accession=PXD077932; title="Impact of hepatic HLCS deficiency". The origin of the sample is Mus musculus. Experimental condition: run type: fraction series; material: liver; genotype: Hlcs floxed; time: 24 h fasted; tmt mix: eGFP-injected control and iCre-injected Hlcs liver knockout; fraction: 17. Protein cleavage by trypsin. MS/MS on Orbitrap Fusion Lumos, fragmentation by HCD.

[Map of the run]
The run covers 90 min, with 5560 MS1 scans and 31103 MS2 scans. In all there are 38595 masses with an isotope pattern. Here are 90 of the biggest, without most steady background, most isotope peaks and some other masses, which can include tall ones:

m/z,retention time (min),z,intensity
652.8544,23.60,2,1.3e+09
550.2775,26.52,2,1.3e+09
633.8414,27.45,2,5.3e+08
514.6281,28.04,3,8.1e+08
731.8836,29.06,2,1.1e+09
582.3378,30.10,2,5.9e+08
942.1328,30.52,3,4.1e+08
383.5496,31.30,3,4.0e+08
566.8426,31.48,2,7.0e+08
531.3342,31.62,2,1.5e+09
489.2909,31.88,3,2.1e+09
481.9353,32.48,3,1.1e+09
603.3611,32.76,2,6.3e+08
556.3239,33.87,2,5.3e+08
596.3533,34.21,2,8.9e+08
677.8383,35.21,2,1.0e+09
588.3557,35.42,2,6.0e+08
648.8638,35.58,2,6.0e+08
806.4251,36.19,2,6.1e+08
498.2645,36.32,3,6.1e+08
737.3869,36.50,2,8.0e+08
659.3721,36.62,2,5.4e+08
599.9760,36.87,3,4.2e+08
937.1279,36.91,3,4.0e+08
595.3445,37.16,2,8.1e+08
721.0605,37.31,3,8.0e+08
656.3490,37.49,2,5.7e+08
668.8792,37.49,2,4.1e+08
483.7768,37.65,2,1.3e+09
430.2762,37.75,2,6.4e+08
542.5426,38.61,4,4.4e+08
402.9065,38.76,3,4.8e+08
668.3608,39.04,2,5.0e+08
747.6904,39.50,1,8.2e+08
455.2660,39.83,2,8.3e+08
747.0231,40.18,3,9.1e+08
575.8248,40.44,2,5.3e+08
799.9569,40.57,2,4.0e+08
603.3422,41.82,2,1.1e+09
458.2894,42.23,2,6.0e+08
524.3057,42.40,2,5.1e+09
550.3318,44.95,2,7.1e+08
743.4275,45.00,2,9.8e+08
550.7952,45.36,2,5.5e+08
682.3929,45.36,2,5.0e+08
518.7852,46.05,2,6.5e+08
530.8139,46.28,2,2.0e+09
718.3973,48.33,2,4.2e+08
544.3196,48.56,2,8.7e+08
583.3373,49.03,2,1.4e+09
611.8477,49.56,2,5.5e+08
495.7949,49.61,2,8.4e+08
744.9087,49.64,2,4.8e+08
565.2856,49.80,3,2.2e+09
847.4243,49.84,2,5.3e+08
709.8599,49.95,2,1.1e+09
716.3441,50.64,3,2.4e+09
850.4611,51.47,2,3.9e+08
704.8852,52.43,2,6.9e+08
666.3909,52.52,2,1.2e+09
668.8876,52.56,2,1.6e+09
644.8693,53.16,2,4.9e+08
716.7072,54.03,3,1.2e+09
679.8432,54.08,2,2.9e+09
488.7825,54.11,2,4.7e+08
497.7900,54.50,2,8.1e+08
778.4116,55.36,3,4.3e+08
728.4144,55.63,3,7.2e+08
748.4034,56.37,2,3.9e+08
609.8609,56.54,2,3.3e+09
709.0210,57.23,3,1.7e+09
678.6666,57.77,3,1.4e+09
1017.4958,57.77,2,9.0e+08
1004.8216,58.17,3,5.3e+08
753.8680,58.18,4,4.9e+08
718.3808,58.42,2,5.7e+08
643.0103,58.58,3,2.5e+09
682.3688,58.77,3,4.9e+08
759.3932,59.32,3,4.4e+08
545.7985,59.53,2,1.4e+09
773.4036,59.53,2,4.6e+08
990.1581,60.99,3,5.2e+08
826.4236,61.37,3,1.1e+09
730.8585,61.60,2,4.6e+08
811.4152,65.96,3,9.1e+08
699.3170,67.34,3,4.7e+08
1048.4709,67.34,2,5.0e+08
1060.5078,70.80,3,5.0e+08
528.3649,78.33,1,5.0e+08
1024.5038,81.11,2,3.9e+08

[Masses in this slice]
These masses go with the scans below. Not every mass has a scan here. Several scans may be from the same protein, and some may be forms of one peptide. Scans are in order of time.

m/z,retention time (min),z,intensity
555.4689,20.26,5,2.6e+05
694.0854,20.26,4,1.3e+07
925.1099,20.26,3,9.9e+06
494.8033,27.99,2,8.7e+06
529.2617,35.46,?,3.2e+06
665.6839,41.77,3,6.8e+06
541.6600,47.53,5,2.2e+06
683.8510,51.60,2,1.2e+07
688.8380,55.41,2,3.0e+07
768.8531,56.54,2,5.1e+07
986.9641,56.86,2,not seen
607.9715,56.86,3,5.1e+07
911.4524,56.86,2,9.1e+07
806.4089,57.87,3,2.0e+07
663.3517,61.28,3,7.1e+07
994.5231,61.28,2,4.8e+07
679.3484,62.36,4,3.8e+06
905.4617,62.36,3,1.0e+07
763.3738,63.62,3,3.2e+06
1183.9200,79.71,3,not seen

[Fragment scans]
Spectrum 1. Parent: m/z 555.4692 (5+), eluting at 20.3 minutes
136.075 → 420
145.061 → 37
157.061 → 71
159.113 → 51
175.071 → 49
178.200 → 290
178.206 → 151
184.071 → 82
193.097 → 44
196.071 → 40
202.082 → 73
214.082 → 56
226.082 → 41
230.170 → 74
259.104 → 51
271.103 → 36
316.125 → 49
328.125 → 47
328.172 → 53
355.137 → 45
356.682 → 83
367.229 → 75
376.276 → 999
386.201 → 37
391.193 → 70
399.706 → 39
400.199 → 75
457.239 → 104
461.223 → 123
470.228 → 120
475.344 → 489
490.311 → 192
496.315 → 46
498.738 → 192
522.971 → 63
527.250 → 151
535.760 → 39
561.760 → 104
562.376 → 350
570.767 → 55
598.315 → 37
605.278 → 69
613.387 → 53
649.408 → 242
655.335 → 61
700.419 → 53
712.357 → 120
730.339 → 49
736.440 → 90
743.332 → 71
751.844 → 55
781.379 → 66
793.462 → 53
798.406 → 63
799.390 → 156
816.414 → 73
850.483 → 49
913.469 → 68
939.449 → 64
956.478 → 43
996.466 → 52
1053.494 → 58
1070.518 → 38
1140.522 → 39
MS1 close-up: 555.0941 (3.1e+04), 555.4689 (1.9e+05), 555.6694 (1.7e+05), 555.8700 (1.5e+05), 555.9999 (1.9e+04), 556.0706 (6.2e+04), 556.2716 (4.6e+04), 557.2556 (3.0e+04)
Suggested sequence: (tmt)-HSSGGGSR(cit)GGSSSGGGYGSGGGGSSSVK(tmt), probability 90%
Protein: Keratin, type II cytoskeletal 2 epidermal (KRT2, P35908, Homo sapiens) (or a close relative), a common contaminant
Peaks accounted for: immonium Y 136.075, SG internal 145.061, SS-H2O internal 157.061, SS internal 175.071, SGG-H2O internal 184.071, SGG internal 202.082, cleaved tag 230.170, SGGG internal 259.104, b(5)++ 328.172, b(6)++ 356.682, b(1)+ 367.229, y(1)+ 376.276, b(7)-H2O++ 391.193, b(7)++ 400.199, b(8)-NH3++ 470.228, y(2)+ 475.344, b(9)-NH3++ 498.738, b(10)-NH3++ 527.250, b(10)++ 535.760, y(3)+ 562.376, b(11)-NH3++ 570.767, b(4)+ 598.315, y(4)+ 649.408, b(5)+ 655.335, b(6)+ 712.357, y(5)+ 736.440, b(16)-NH3++ 743.332, b(16)++ 751.844, b(7)-H2O+ 781.379, y(6)+ 793.462, b(7)+ 799.390, y(7)+ 850.483, b(8)-NH3+ 939.449, b(8)+ 956.478, b(9)-NH3+ 996.466, b(10)-NH3+ 1053.494, b(10)+ 1070.518, b(11)-NH3+ 1140.522

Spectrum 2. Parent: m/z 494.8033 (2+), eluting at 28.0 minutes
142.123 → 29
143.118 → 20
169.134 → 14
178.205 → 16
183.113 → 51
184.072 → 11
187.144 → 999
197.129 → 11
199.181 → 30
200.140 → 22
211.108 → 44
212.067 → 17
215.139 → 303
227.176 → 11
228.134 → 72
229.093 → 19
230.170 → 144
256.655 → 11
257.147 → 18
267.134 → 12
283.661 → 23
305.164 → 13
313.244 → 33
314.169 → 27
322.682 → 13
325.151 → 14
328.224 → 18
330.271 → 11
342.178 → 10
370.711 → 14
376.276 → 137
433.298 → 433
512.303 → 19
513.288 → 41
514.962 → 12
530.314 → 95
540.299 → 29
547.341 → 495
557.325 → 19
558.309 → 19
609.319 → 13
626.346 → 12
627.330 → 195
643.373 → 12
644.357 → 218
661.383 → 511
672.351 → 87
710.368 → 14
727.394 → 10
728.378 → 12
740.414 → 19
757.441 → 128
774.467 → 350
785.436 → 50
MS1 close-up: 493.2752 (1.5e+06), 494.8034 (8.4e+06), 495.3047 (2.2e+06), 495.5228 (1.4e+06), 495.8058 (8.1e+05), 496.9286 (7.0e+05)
Suggested sequence: TILNNGK(tmt), probability 98%
Protein: Carbonic anhydrase 3 (Ca3, P16015)
Peaks accounted for: a(2)+ 187.144, b(2)-H2O+ 197.129, IL-CO internal 199.181, LN-CO internal 200.140, b(2)+ 215.139, IL internal 227.176, LN internal 228.134, NN internal 229.093, cleaved tag 230.170, y(4)-NH3++ 322.682, b(3)+ 328.224, LNN internal 342.178, y(1)+ 376.276, y(2)+ 433.298, y(3)-NH3+ 530.314, y(3)+ 547.341, y(4)-H2O+ 643.373, y(4)-NH3+ 644.357, y(4)+ 661.383, y(5)-NH3+ 757.441, y(5)+ 774.467

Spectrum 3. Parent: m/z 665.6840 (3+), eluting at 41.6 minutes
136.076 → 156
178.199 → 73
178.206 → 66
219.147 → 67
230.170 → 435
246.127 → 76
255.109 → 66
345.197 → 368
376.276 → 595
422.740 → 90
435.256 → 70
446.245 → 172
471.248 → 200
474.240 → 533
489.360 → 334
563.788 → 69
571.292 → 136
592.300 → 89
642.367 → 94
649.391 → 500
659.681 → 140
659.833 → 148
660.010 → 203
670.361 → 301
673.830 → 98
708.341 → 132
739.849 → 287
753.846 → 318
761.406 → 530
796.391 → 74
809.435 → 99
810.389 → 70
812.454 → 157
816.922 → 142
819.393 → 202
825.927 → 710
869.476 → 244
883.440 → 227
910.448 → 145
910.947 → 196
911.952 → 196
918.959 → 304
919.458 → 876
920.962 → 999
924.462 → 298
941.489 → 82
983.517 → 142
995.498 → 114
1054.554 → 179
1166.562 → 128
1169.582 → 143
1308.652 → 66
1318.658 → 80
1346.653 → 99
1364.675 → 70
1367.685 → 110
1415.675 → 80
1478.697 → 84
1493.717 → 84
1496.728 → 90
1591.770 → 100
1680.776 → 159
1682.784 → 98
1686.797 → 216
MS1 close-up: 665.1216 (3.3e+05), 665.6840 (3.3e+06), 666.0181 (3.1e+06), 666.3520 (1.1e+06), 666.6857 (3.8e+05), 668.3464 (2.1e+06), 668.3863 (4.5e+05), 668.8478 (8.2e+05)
Suggested sequence: (tmt)-DEPVRDANGYC(cam)IK(tmt), probability 99%
Protein: Long-chain fatty acid transport protein 2 (Slc27a2, O35488)
Peaks accounted for: immonium Y 136.076, cleaved tag 230.170, b(1)+ 345.197, y(1)+ 376.276, a(2)+ 446.245, b(6)++ 471.248, b(2)+ 474.240, y(2)+ 489.360, b(8)++ 563.788, b(3)+ 571.292, b(9)++ 592.300, a(4)+ 642.367, y(3)+ 649.391, precursor-H2O+++ 659.681, precursor-NH3+++ 660.010, b(4)+ 670.361, b(10)++ 673.830, b(11)++ 753.846, y(11)++ 761.406, b(5)-NH3+ 809.435, b(12)++ 810.389, y(4)+ 812.454, y(12)-H2O++ 816.922, y(12)++ 825.927, y(5)+ 869.476, b(6)-NH3+ 924.462, b(6)+ 941.489, y(6)+ 983.517, b(7)-NH3+ 995.498, y(7)+ 1054.554, b(9)-NH3+ 1166.562, y(8)+ 1169.582, y(9)-NH3+ 1308.652, a(10)+ 1318.658, b(10)+ 1346.653

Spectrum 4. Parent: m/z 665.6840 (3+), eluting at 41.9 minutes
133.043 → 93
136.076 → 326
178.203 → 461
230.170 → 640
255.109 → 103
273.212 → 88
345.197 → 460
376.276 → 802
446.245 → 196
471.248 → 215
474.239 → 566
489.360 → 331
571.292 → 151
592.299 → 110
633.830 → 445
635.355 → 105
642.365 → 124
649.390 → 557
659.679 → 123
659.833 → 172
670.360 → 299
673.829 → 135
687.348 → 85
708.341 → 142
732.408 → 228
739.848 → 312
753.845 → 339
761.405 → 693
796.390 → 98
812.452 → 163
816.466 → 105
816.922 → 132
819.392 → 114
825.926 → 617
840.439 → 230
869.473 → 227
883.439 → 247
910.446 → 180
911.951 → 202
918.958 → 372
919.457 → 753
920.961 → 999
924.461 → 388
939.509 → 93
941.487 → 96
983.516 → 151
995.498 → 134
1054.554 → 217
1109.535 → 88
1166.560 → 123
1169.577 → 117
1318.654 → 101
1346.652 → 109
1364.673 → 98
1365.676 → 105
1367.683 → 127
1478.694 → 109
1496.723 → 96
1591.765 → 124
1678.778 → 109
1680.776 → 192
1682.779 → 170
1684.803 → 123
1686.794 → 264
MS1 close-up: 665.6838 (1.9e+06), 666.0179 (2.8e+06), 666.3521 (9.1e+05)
The same precursor as scan 3 and at about the same time. Recurring here: scan 3's y(3)+, y(4)+, y(5)+, y(6)+, y(7)+, y(8)+, y(11)++ and y(12)++.
Suggested sequence: (tmt)-DEPVRDANGYC(cam)IK(tmt), probability 99%
Protein: Long-chain fatty acid transport protein 2 (Slc27a2, O35488)
Peaks accounted for: immonium C(cam) 133.043, immonium Y 136.076, cleaved tag 230.170, b(1)+ 345.197, y(1)+ 376.276, a(2)+ 446.245, b(6)++ 471.248, b(2)+ 474.239, y(2)+ 489.360, b(3)+ 571.292, b(9)++ 592.299, a(4)+ 642.365, y(3)+ 649.390, precursor-H2O+++ 659.679, b(4)+ 670.360, b(10)++ 673.829, b(11)++ 753.845, y(11)++ 761.405, y(4)+ 812.452, y(12)-H2O++ 816.922, y(12)++ 825.926, y(5)+ 869.473, b(6)-NH3+ 924.461, b(6)+ 941.487, y(6)+ 983.516, b(7)-NH3+ 995.498, y(7)+ 1054.554, b(8)-NH3+ 1109.535, b(9)-NH3+ 1166.560, y(8)+ 1169.577, a(10)+ 1318.654, b(10)+ 1346.652

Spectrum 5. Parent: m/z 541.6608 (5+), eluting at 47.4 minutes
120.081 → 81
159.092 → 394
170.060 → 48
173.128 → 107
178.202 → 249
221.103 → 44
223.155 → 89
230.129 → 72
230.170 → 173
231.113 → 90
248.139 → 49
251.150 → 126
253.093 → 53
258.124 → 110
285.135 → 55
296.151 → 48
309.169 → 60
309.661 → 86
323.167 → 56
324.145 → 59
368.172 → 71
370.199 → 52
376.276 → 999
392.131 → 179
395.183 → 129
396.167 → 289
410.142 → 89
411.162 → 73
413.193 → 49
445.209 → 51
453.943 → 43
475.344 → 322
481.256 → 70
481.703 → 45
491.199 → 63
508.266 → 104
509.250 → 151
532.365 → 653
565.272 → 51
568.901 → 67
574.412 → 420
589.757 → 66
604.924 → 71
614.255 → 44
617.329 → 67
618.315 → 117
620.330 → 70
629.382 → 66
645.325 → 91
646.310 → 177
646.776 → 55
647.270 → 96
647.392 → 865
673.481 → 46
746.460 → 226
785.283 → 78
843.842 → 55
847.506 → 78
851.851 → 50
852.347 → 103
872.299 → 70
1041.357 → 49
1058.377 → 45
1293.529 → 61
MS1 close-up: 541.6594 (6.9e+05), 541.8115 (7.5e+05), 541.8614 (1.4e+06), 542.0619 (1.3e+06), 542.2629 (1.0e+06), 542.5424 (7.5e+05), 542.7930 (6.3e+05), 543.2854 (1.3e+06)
Suggested sequence: QFHLHWGSSDDHGSEHTVDGVK(tmt), probability 90%
Protein: Carbonic anhydrase 3 (Ca3, P16015)
Peaks accounted for: immonium F 120.081, immonium W 159.092, HL-CO internal 223.155, cleaved tag 230.170, a(2)+ 248.139, HL internal 251.150, DH internal 253.093, b(2)-H2O+ 258.124, FH internal 285.135, HW-CO internal 296.151, b(5)-H2O++ 323.167, HW internal 324.145, y(1)+ 376.276, b(3)-H2O+ 395.183, b(3)-NH3+ 396.167, HGSE internal 411.162, b(3)+ 413.193, b(7)-NH3++ 445.209, y(2)+ 475.344, b(4)-H2O+ 508.266, b(4)-NH3+ 509.250, y(3)+ 532.365, b(10)-NH3++ 589.757, y(10)-H2O++ 620.330, y(4)-H2O+ 629.382, b(5)-H2O+ 645.325, b(5)-NH3+ 646.310, b(11)-H2O++ 646.776, b(11)-NH3++ 647.270, y(4)+ 647.392, y(5)+ 746.460, y(6)+ 847.506, b(15)-H2O++ 851.851, b(15)-NH3++ 852.347, b(11)-NH3+ 1293.529

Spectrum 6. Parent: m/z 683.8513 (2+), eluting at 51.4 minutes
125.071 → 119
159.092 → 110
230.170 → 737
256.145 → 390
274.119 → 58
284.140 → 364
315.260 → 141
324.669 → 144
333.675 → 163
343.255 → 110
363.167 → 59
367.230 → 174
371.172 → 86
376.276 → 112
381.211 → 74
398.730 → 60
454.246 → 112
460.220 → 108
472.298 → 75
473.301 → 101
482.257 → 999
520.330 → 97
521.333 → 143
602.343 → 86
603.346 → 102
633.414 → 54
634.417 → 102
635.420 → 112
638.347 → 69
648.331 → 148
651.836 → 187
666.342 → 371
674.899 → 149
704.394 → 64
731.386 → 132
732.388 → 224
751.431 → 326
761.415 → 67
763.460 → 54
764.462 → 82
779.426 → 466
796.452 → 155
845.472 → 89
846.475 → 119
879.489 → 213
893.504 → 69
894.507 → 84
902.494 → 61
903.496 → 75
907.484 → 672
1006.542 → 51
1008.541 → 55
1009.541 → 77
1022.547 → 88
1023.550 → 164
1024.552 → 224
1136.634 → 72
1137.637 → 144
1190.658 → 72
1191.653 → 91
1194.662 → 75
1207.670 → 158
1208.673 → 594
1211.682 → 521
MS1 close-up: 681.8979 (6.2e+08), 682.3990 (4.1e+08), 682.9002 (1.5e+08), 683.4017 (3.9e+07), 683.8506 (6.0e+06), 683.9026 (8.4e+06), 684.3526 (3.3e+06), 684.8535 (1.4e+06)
Suggested sequence: (tmt)-HDPSLQPWSA, probability 99%
Protein: Carbonic anhydrase 3 (Ca3, P16015)
Peaks accounted for: immonium W 159.092, cleaved tag 230.170, y(3)+ 363.167, b(1)+ 367.230, PWS internal 371.172, b(5)-H2O++ 381.211, b(6)++ 454.246, y(4)+ 460.220, b(2)+ 482.257, a(4)+ 638.347, b(4)-H2O+ 648.331, b(4)+ 666.342, a(5)+ 751.431, b(5)-H2O+ 761.415, b(5)+ 779.426, a(6)+ 879.489, b(6)+ 907.484

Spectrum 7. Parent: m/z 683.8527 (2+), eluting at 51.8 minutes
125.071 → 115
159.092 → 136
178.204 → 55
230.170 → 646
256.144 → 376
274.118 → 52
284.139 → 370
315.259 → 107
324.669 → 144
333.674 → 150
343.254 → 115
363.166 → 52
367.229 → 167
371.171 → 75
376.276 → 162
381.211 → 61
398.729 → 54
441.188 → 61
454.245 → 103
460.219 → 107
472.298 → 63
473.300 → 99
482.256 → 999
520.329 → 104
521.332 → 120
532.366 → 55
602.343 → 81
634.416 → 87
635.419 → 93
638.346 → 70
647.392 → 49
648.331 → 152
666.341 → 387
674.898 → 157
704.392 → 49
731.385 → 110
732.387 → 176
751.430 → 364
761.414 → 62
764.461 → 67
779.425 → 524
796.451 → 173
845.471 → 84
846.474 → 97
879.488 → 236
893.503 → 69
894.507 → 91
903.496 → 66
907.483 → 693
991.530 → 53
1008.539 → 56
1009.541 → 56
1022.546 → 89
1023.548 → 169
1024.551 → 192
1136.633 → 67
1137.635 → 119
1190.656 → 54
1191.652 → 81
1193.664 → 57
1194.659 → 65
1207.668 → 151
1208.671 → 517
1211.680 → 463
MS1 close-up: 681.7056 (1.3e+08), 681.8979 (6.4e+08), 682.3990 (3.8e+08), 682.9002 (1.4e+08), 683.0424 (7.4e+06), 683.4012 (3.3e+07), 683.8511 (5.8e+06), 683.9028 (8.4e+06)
The same precursor as scan 6 and at about the same time. Shared peaks include scan 6's b(1)+, b(2)+, b(4)+, b(5)+, b(6)+, b(6)++, y(3)+ and y(4)+.
Suggested sequence: (tmt)-HDPSLQPWSA, probability 99%
Protein: Carbonic anhydrase 3 (Ca3, P16015)
Peaks accounted for: immonium W 159.092, cleaved tag 230.170, y(3)+ 363.166, b(1)+ 367.229, PWS internal 371.171, b(5)-H2O++ 381.211, b(6)++ 454.245, y(4)+ 460.219, b(2)+ 482.256, a(4)+ 638.346, b(4)-H2O+ 648.331, b(4)+ 666.341, a(5)+ 751.430, b(5)-H2O+ 761.414, b(5)+ 779.425, a(6)+ 879.488, b(6)+ 907.483

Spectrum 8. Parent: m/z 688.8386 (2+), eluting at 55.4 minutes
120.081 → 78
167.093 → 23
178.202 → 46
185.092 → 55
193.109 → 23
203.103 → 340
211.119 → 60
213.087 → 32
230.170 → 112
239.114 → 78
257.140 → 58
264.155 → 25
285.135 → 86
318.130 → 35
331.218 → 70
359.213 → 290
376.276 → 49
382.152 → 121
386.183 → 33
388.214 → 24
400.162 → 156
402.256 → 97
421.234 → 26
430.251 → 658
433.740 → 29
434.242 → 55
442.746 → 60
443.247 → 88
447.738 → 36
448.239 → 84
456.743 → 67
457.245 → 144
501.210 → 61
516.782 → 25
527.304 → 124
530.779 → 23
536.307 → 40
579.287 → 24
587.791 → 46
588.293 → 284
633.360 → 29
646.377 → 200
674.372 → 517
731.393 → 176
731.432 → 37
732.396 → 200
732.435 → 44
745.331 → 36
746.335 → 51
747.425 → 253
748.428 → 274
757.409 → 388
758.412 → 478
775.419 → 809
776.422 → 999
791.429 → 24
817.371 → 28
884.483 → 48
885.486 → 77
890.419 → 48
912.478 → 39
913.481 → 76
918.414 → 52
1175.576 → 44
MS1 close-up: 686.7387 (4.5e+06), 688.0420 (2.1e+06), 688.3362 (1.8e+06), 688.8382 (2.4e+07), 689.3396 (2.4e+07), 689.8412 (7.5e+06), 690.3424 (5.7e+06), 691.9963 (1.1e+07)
Suggested sequence: (tmt)-EAPFTHFDPS, probability 99%
Protein: Carbonic anhydrase 3 (Ca3, P16015)
Peaks accounted for: immonium F 120.081, y(2)-H2O+ 185.092, y(2)+ 203.103, TH-CO internal 211.119, DP internal 213.087, cleaved tag 230.170, TH internal 239.114, HF-CO internal 257.140, HF internal 285.135, y(3)+ 318.130, a(1)+ 331.218, b(1)+ 359.213, FTH internal 386.183, HFD internal 400.162, a(2)+ 402.256, b(2)+ 430.251, b(6)-H2O++ 447.738, b(6)++ 456.743, THFD internal 501.210, b(3)+ 527.304, b(8)++ 587.791, a(4)+ 646.377, b(4)+ 674.372, PFTHFD internal 745.331, a(5)+ 747.425, b(5)-H2O+ 757.409, b(5)+ 775.419, a(6)+ 884.483, b(6)+ 912.478

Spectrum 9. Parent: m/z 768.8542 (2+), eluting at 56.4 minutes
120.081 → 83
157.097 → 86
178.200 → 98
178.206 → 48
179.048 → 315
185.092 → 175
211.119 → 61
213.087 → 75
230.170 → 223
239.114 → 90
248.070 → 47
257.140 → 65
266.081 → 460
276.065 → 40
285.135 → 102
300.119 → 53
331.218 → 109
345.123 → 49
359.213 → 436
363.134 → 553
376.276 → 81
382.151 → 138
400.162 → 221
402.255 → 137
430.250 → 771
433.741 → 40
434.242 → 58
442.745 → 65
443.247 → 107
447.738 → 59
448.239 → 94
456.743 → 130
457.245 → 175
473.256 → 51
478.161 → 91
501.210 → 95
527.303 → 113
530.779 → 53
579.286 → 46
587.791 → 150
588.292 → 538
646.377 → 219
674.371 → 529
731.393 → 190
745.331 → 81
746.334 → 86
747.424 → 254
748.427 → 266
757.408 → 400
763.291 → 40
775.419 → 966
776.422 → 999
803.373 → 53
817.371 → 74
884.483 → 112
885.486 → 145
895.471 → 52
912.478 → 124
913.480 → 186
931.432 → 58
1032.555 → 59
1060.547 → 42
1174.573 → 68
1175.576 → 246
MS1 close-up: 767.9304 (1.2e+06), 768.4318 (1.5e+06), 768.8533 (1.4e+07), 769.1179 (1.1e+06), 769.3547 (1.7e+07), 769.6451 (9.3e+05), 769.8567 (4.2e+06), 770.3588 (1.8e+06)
Relative to scan 8, the neutral mass is about 160.03 Da heavier. The peaks in common include scan 8's b(1)+, b(2)+, b(3)+, b(4)+, b(5)+, b(6)+, b(6)++ and b(8)++. Shifted by that mass: scan 8's y(2)+ to 363.134 (y(3)+ here), y(3)+ to 478.161 (y(4)+ here).
Suggested sequence: (tmt)-EAPFTHFDPSC(cam), probability 99%
Protein: Carbonic anhydrase 3 (Ca3, P16015)
Peaks accounted for: immonium F 120.081, PS-CO internal 157.097, y(1)+ 179.048, PS internal 185.092, TH-CO internal 211.119, DP internal 213.087, cleaved tag 230.170, TH internal 239.114, y(2)-H2O+ 248.070, HF-CO internal 257.140, y(2)+ 266.081, HF internal 285.135, DPS internal 300.119, a(1)+ 331.218, y(3)-H2O+ 345.123, b(1)+ 359.213, y(3)+ 363.134, HFD internal 400.162, a(2)+ 402.255, b(2)+ 430.250, b(6)-H2O++ 447.738, b(6)++ 456.743, y(4)+ 478.161, THFD internal 501.210, b(3)+ 527.303, b(8)++ 587.791, a(4)+ 646.377, b(4)+ 674.371, PFTHFD internal 745.331, a(5)+ 747.424, b(5)-H2O+ 757.408, b(5)+ 775.419, a(6)+ 884.483, b(6)+ 912.478, b(8)+ 1174.573

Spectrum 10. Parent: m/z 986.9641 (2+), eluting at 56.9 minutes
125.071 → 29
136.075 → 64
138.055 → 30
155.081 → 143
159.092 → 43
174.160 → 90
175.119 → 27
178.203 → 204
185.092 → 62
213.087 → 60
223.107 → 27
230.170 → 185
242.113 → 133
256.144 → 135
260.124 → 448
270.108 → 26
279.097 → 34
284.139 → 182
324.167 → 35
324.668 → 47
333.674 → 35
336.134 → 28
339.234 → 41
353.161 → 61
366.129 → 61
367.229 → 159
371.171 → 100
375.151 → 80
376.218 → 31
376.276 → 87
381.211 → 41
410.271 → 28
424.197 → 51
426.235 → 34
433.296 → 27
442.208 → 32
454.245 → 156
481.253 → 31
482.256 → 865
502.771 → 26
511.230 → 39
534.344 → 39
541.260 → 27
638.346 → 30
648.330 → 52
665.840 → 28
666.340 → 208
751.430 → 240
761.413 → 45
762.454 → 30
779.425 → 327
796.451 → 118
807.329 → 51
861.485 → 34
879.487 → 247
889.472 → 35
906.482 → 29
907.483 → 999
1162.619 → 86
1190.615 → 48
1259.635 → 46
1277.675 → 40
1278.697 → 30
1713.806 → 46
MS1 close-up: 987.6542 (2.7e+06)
Relative to scan 7, this peptide measures about 606.22 Da heavier. Recurring here: that scan's b(1)+, b(2)+, b(4)+, b(5)+ and b(6)+.
Suggested sequence: (tmt)-HDPSLQPWSASYDPGS, probability 99%
Protein: Carbonic anhydrase 3 (Ca3, P16015)
Peaks accounted for: immonium Y 136.075, PG internal 155.081, immonium W 159.092, PS internal 185.092, DP internal 213.087, cleaved tag 230.170, y(3)-H2O+ 242.113, PW-CO internal 256.144, y(3)+ 260.124, DPG internal 270.108, YD internal 279.097, PW internal 284.139, a(1)+ 339.234, PWS-H2O internal 353.161, SYD internal 366.129, b(1)+ 367.229, PWS internal 371.171, y(4)+ 375.151, PSLQ internal 426.235, PWSA internal 442.208, b(2)+ 482.256, a(4)+ 638.346, b(4)-H2O+ 648.330, b(10)-H2O++ 665.840, b(4)+ 666.340, a(5)+ 751.430, b(5)-H2O+ 761.413, b(5)+ 779.425, a(6)+ 879.487, b(6)-H2O+ 889.472, b(6)+ 907.483, a(8)+ 1162.619, b(8)+ 1190.615, b(9)-H2O+ 1259.635, b(13)+ 1713.806

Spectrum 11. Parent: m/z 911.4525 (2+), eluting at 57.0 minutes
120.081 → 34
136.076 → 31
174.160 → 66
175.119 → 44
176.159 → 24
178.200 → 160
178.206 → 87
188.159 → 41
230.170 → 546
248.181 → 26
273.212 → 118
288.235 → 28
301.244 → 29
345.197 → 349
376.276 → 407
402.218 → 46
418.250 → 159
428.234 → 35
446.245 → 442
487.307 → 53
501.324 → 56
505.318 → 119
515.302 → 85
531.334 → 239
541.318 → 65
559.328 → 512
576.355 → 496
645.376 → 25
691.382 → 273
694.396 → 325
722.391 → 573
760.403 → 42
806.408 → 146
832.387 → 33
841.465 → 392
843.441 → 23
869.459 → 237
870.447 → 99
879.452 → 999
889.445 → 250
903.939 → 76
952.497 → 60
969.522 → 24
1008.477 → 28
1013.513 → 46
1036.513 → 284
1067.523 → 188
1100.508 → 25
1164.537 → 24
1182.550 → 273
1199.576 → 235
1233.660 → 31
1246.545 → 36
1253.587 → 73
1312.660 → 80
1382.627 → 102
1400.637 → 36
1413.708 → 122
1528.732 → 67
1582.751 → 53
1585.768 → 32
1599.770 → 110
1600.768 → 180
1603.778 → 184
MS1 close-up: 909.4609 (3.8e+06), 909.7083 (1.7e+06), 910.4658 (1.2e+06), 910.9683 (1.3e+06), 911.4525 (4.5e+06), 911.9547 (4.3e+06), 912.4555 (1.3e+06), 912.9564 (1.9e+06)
Suggested sequence: (tmt)-DTLYFM(ox)DDAEK(tmt), probability 99%
Protein: Long-chain fatty acid transport protein 2 (Slc27a2, O35488)
Peaks accounted for: immonium F 120.081, immonium Y 136.076, cleaved tag 230.170, b(1)+ 345.197, y(1)+ 376.276, a(2)+ 418.250, b(2)-H2O+ 428.234, b(2)+ 446.245, y(2)-H2O+ 487.307, y(2)+ 505.318, a(3)+ 531.334, b(3)-H2O+ 541.318, b(3)+ 559.328, y(3)+ 576.355, y(4)+ 691.382, a(4)+ 694.396, b(4)+ 722.391, y(5)+ 806.408, a(5)+ 841.465, b(5)+ 869.459, precursor-CH4SO++ 879.452, y(6)-CH4SO+ 889.445, b(6)-CH4SO+ 952.497, y(7)-CH4SO+ 1036.513, b(7)-CH4SO+ 1067.523, y(7)+ 1100.508, b(8)-CH4SO+ 1182.550, y(8)-CH4SO+ 1199.576, b(8)+ 1246.545, b(9)-CH4SO+ 1253.587, y(9)-CH4SO+ 1312.660, b(10)-CH4SO+ 1382.627, y(10)-CH4SO+ 1413.708

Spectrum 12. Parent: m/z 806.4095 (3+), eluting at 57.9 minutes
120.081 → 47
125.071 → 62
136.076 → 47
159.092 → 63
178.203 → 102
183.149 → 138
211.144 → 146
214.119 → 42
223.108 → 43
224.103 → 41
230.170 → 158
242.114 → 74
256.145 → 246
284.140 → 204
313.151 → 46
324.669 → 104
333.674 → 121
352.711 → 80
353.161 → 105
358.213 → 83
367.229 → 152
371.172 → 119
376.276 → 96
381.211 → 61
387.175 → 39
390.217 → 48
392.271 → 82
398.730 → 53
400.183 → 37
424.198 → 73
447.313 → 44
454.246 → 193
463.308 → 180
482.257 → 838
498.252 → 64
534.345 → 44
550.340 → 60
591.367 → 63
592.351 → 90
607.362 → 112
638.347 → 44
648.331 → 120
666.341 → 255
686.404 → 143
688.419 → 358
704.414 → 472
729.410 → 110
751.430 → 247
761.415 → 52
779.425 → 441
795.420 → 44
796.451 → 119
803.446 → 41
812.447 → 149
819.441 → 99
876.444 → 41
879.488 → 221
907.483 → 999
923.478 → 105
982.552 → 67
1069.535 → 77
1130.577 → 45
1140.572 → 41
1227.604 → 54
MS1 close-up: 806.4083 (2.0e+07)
Compared with scan 10, the neutral mass is about 444.29 Da heavier. The peaks in common include scan 10's b(1)+, b(2)+, b(4)+, b(5)+ and b(6)+. Moved by the same mass: that scan's y(3)+ to 704.414 (y(5)+ here), y(4)+ to 819.441 (y(6)+ here).
Suggested sequence: (tmt)-HDPSLQPWSASYDP(ox)GSAK(tmt), probability 70%
Protein: Carbonic anhydrase 3 (Ca3, P16015), if the peptide is right
Peaks accounted for: immonium Y 136.076, immonium W 159.092, cleaved tag 230.170, PW-CO internal 256.145, PW internal 284.140, b(4)-H2O++ 324.669, b(4)++ 333.674, y(5)++ 352.711, PWS-H2O internal 353.161, b(1)+ 367.229, PWS internal 371.172, y(1)+ 376.276, b(5)-H2O++ 381.211, b(5)++ 390.217, y(2)+ 447.313, b(6)++ 454.246, b(2)+ 482.257, y(3)+ 534.345, y(4)+ 591.367, a(4)+ 638.347, b(4)-H2O+ 648.331, b(4)+ 666.341, y(5)-H2O+ 686.404, y(5)+ 704.414, a(5)+ 751.430, b(5)-H2O+ 761.415, b(5)+ 779.425, y(6)+ 819.441, y(14)++ 876.444, a(6)+ 879.488, b(6)+ 907.483, y(8)+ 1069.535, y(9)+ 1140.572, y(10)+ 1227.604

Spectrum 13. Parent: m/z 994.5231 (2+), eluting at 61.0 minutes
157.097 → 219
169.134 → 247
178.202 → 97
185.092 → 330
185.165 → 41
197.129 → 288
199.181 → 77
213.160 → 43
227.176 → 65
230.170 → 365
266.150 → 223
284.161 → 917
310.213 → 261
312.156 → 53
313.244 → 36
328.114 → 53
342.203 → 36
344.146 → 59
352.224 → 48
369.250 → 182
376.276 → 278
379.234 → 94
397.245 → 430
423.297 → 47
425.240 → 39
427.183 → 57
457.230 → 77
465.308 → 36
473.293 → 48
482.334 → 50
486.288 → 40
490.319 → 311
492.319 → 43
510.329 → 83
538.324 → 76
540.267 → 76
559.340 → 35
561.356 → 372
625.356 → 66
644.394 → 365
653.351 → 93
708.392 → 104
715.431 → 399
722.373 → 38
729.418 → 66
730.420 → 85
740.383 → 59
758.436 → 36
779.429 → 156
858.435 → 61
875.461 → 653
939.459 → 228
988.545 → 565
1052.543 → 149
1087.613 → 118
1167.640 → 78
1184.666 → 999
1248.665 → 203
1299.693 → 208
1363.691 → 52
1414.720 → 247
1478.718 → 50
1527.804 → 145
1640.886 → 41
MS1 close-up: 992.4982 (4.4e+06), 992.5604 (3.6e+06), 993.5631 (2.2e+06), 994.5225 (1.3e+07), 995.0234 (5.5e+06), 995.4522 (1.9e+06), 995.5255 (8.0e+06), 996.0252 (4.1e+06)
Suggested sequence: SPVLLDDPVLC(cam)AM(ox)ANK(tmt), probability 99%
Protein: 3-alpha-hydroxysteroid dehydrogenase type 1 (Akr1c14, Q91WT7)
Peaks accounted for: a(2)+ 157.097, PV-CO internal 169.134, b(2)+ 185.092, VL-CO internal 185.165, PV internal 197.129, LL-CO internal 199.181, VL internal 213.160, LL internal 227.176, cleaved tag 230.170, b(3)-H2O+ 266.150, b(3)+ 284.161, PVL internal 310.213, DPV internal 312.156, DDP internal 328.114, LLD internal 342.203, LDD internal 344.146, a(4)+ 369.250, y(1)+ 376.276, b(4)-H2O+ 379.234, b(4)+ 397.245, PVLL internal 423.297, DPVL internal 425.240, DDPV internal 427.183, LLDD internal 457.230, y(2)-NH3+ 473.293, a(5)+ 482.334, y(2)+ 490.319, b(5)-H2O+ 492.319, b(5)+ 510.329, PVLLD internal 538.324, y(3)+ 561.356, b(6)+ 625.356, y(4)-CH4SO+ 644.394, PVLLDD internal 653.351, y(4)+ 708.392, y(5)-CH4SO+ 715.431, b(7)-H2O+ 722.373, b(7)+ 740.383, y(5)+ 779.429, y(6)-CH4SO+ 875.461, y(6)+ 939.459, y(7)-CH4SO+ 988.545, y(7)+ 1052.543, y(8)-CH4SO+ 1087.613, y(9)-CH4SO+ 1184.666, y(9)+ 1248.665, y(10)-CH4SO+ 1299.693, y(10)+ 1363.691, y(11)-CH4SO+ 1414.720, y(11)+ 1478.718, y(12)-CH4SO+ 1527.804, y(13)-CH4SO+ 1640.886

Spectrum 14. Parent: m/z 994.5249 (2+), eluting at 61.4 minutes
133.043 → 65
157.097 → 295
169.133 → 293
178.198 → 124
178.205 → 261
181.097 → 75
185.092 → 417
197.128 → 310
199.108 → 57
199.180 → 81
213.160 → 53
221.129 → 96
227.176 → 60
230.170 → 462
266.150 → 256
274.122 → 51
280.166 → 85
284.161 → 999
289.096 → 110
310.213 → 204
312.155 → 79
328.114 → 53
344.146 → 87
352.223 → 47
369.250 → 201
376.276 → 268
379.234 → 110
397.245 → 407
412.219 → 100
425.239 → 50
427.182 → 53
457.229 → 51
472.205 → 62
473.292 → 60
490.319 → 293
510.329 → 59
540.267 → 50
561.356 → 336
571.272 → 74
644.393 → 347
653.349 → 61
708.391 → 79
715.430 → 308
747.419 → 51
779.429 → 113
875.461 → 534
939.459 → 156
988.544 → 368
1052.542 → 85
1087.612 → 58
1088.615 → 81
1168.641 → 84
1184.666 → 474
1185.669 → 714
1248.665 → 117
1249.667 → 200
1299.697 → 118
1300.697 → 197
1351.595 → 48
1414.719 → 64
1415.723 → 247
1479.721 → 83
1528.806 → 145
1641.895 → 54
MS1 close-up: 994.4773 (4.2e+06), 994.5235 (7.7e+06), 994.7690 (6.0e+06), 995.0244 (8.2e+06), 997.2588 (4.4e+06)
The same precursor as scan 13 and at about the same time. The peaks in common include that scan's y(1)+, y(2)+, y(3)+, y(4)+, y(5)+, y(6)+, y(7)+ and y(9)+.
Suggested sequence: SPVLLDDPVLC(cam)AM(ox)ANK(tmt), probability 99%
Protein: 3-alpha-hydroxysteroid dehydrogenase type 1 (Akr1c14, Q91WT7)
Peaks accounted for: immonium C(cam) 133.043, a(2)+ 157.097, b(2)+ 185.092, cleaved tag 230.170, b(3)-H2O+ 266.150, b(3)+ 284.161, PVL internal 310.213, DPV internal 312.155, DDP internal 328.114, LDD internal 344.146, a(4)+ 369.250, y(1)+ 376.276, b(4)-H2O+ 379.234, b(4)+ 397.245, DPVL internal 425.239, DDPV internal 427.182, LLDD internal 457.229, y(2)-NH3+ 473.292, y(2)+ 490.319, b(5)+ 510.329, y(3)+ 561.356, y(4)-CH4SO+ 644.393, PVLLDD internal 653.349, y(4)+ 708.391, y(5)-CH4SO+ 715.430, y(5)+ 779.429, y(6)-CH4SO+ 875.461, y(6)+ 939.459, y(7)-CH4SO+ 988.544, y(7)+ 1052.542, y(8)-CH4SO+ 1087.612, y(9)-CH4SO+ 1184.666, y(9)+ 1248.665, y(10)-CH4SO+ 1299.697, y(11)-CH4SO+ 1414.719

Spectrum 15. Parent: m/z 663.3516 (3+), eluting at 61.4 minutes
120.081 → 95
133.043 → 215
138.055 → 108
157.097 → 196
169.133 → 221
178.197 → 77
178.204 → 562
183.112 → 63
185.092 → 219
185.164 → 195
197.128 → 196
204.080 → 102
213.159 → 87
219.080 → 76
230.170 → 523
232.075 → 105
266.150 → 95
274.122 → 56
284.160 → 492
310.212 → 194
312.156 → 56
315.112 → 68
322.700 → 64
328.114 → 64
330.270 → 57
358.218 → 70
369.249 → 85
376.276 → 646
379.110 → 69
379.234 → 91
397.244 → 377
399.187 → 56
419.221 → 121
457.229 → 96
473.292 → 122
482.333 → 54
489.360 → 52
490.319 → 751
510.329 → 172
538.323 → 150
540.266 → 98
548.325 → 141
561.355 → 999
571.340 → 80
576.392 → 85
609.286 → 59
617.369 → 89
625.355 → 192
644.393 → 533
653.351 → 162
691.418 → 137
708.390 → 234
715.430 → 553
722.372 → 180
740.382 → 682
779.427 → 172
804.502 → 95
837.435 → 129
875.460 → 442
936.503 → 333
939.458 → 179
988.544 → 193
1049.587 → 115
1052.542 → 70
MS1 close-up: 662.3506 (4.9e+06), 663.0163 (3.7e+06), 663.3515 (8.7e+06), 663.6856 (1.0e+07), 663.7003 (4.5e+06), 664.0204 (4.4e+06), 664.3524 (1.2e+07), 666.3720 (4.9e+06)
Same neutral mass as scan 13, in a different charge state and at about the same time. Shared peaks include scan 13's b(7)+, y(1)+, y(2)+, y(3)+, y(4)+, y(5)+, y(6)+ and y(7)+.
Suggested sequence: SPVLLDDPVLC(cam)AM(ox)ANK(tmt), probability 99%
Protein: 3-alpha-hydroxysteroid dehydrogenase type 1 (Akr1c14, Q91WT7)
Peaks accounted for: immonium C(cam) 133.043, a(2)+ 157.097, PV-CO internal 169.133, b(2)+ 185.092, VL-CO internal 185.164, PV internal 197.128, C(cam)A-CO internal 204.080, VL internal 213.159, AM(ox) internal 219.080, cleaved tag 230.170, C(cam)A internal 232.075, b(3)-H2O+ 266.150, LC(cam) internal 274.122, b(3)+ 284.160, PVL internal 310.212, DPV internal 312.156, DDP internal 328.114, a(4)+ 369.249, y(1)+ 376.276, C(cam)AM(ox) internal 379.110, b(4)-H2O+ 379.234, b(4)+ 397.244, LLDD internal 457.229, y(2)-NH3+ 473.292, a(5)+ 482.333, y(2)+ 490.319, b(5)+ 510.329, PVLLD internal 538.323, y(3)+ 561.355, b(6)+ 625.355, y(4)-CH4SO+ 644.393, PVLLDD internal 653.351, y(4)+ 708.390, y(5)-CH4SO+ 715.430, b(7)-H2O+ 722.372, b(7)+ 740.382, y(5)+ 779.427, b(8)+ 837.435, y(6)-CH4SO+ 875.460, b(9)+ 936.503, y(6)+ 939.458, y(7)-CH4SO+ 988.544, b(10)+ 1049.587, y(7)+ 1052.542

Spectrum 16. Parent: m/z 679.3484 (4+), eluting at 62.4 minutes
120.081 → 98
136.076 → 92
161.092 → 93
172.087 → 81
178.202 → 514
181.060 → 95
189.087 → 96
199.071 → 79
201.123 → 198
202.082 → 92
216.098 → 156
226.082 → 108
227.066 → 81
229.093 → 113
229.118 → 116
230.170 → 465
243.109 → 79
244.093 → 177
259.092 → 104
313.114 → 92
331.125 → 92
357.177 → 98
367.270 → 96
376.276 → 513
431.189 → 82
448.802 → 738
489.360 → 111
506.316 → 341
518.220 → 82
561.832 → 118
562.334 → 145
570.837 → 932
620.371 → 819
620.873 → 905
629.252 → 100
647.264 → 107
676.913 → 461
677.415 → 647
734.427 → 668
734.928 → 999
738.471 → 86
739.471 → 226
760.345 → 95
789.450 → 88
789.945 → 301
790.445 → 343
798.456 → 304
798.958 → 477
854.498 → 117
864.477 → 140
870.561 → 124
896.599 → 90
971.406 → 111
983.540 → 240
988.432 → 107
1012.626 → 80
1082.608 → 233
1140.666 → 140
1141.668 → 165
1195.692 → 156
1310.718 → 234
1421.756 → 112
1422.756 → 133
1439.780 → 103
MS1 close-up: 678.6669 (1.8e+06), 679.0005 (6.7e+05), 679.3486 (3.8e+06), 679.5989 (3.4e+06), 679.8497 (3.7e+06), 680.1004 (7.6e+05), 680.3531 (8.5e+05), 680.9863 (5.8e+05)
Suggested sequence: TSQNSELNNMQDLVEDYK(tmt)K(tmt), probability 99%
Protein: Keratin, type II cytoskeletal 2 epidermal (KRT2, P35908, Homo sapiens) (or a close relative), a common contaminant
Peaks accounted for: immonium Y 136.076, a(2)+ 161.092, b(2)+ 189.087, DL-CO internal 201.123, NS internal 202.082, SQ internal 216.098, NN internal 229.093, DL internal 229.118, cleaved tag 230.170, QN internal 243.109, QD internal 244.093, NSE-H2O internal 313.114, NSE internal 331.125, ELN internal 357.177, y(2)++ 367.270, y(1)+ 376.276, b(4)+ 431.189, y(3)++ 448.802, y(4)++ 506.316, b(5)+ 518.220, y(5)-H2O++ 561.832, y(5)-H2O++ isotope 562.334, y(5)++ 570.837, y(6)++ 620.371, y(6)++ isotope 620.873, b(6)-H2O+ 629.252, b(6)+ 647.264, y(7)++ 676.913, y(7)++ isotope 677.415, y(8)++ 734.427, y(8)++ isotope 734.928, b(7)+ 760.345, y(9)-H2O++ 789.450, y(9)-NH3++ 789.945, y(9)-NH3++ isotope 790.445, y(9)++ 798.456, y(9)++ isotope 798.958, y(3)+ 896.599, b(9)-NH3+ 971.406, b(9)+ 988.432, y(5)+ 1140.666, y(5)+ isotope 1141.668

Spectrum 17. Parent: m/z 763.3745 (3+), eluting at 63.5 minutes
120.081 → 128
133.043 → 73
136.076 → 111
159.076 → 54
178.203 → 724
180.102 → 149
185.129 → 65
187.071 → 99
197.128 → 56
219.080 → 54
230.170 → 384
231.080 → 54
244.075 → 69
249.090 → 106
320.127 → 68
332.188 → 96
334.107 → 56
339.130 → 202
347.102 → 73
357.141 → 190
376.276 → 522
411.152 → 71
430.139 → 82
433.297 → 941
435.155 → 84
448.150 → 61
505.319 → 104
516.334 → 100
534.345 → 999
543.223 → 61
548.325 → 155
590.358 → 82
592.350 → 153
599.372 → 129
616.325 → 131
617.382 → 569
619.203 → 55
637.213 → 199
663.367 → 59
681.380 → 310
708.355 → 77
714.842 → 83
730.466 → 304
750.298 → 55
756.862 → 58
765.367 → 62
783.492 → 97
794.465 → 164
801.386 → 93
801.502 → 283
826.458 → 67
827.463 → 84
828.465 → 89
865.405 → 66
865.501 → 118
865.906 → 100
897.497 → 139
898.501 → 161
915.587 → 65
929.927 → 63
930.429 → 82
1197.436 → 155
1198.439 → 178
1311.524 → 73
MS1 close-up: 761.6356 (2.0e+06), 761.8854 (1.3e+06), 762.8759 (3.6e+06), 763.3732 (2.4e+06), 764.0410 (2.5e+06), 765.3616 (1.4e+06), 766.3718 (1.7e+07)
Suggested sequence: unknown

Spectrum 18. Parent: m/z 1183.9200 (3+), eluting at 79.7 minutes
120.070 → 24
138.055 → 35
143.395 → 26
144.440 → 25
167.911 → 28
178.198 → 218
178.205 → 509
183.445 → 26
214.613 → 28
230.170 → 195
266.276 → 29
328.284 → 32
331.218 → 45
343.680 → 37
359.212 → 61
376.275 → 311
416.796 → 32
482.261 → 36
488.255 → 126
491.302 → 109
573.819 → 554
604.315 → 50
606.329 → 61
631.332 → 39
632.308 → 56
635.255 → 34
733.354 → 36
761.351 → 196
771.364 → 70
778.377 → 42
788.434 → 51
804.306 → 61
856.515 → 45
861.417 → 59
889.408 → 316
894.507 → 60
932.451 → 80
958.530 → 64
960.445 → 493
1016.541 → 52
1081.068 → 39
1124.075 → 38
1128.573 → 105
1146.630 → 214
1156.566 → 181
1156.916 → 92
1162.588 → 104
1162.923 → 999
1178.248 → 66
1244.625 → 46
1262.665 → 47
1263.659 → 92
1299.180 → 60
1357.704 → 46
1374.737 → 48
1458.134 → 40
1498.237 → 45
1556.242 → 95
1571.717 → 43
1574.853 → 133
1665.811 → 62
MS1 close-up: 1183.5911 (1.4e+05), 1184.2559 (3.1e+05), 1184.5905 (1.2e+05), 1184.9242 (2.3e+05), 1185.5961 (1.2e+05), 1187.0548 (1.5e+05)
Suggested sequence: (tmt)-EEGSEQAPVM(ox)SEDELVSIIDGVLRDDDK(tmt), probability 99%
Protein: Multiple coagulation factor deficiency protein 2 homolog (Mcfd2, Q8K5B2)
Peaks accounted for: cleaved tag 230.170, a(1)+ 331.218, b(1)+ 359.212, y(1)+ 376.275, b(2)+ 488.255, y(2)+ 491.302, y(8)++ 573.819, a(4)+ 604.315, y(3)+ 606.329, y(9)++ 631.332, b(4)+ 632.308, a(5)+ 733.354, b(5)+ 761.351, a(6)+ 861.417, b(6)+ 889.408, a(7)+ 932.451, y(15)++ 958.530, b(7)+ 960.445, y(18)++ 1124.075, a(9)+ 1128.573, y(8)+ 1146.630, b(9)+ 1156.566, precursor-CH4SO+++ 1162.588, precursor-NH3+++ 1178.248, y(9)-NH3+ 1244.625, y(10)-NH3+ 1357.704, y(10)+ 1374.737, y(12)+ 1574.853

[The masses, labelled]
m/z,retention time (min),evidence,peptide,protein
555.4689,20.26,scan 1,(tmt)-HSSGGGSR(cit)GGSSSGGGYGSGGGGSSSVK(tmt),"KRT2 of Homo sapiens (or a close relative), a contaminant"
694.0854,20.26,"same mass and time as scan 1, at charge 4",(tmt)-HSSGGGSR(cit)GGSSSGGGYGSGGGGSSSVK(tmt),"KRT2 of Homo sapiens (or a close relative), a contaminant"
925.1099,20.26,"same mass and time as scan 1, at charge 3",(tmt)-HSSGGGSR(cit)GGSSSGGGYGSGGGGSSSVK(tmt),"KRT2 of Homo sapiens (or a close relative), a contaminant"
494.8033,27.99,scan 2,TILNNGK(tmt),Ca3
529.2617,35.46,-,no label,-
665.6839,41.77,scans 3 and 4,(tmt)-DEPVRDANGYC(cam)IK(tmt),Slc27a2
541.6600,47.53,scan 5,QFHLHWGSSDDHGSEHTVDGVK(tmt),Ca3
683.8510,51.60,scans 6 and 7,(tmt)-HDPSLQPWSA,Ca3
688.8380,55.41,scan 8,(tmt)-EAPFTHFDPS,Ca3
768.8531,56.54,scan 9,(tmt)-EAPFTHFDPSC(cam),Ca3
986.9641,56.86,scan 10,(tmt)-HDPSLQPWSASYDPGS,Ca3
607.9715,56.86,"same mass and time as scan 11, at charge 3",(tmt)-DTLYFM(ox)DDAEK(tmt),Slc27a2
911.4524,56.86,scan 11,(tmt)-DTLYFM(ox)DDAEK(tmt),Slc27a2
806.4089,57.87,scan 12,(tmt)-HDPSLQPWSASYDP(ox)GSAK(tmt) (uncertain),"Ca3, if the peptide is right"
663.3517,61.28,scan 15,SPVLLDDPVLC(cam)AM(ox)ANK(tmt),Akr1c14
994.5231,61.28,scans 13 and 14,SPVLLDDPVLC(cam)AM(ox)ANK(tmt),Akr1c14
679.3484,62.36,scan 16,TSQNSELNNMQDLVEDYK(tmt)K(tmt),"KRT2 of Homo sapiens (or a close relative), a contaminant"
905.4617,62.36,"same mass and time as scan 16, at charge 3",TSQNSELNNMQDLVEDYK(tmt)K(tmt),"KRT2 of Homo sapiens (or a close relative), a contaminant"
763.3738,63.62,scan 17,no label,-
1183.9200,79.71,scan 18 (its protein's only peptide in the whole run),(tmt)-EEGSEQAPVM(ox)SEDELVSIIDGVLRDDDK(tmt),Mcfd2 (rests on one peptide)

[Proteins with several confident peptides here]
- Scans 1 and 16: 2 peptides of Keratin, type II cytoskeletal 2 epidermal (KRT2, P35908, Homo sapiens), a common contaminant. These scans cover residues 248-266 and 596-623 of its 639 residues.
- Scans 2, 5, 6, 7, 8, 9 and 10: 6 peptides of Carbonic anhydrase 3 (Ca3, P16015). These scans cover residues 40-55, 58-64, 92-113 and 172-182 of its 260 residues. Scan 12 may belong here too.
- Scans 3, 4 and 11: 2 peptides of Long-chain fatty acid transport protein 2 (Slc27a2, O35488). These scans cover residues 404-416 and 590-600 of its 620 residues.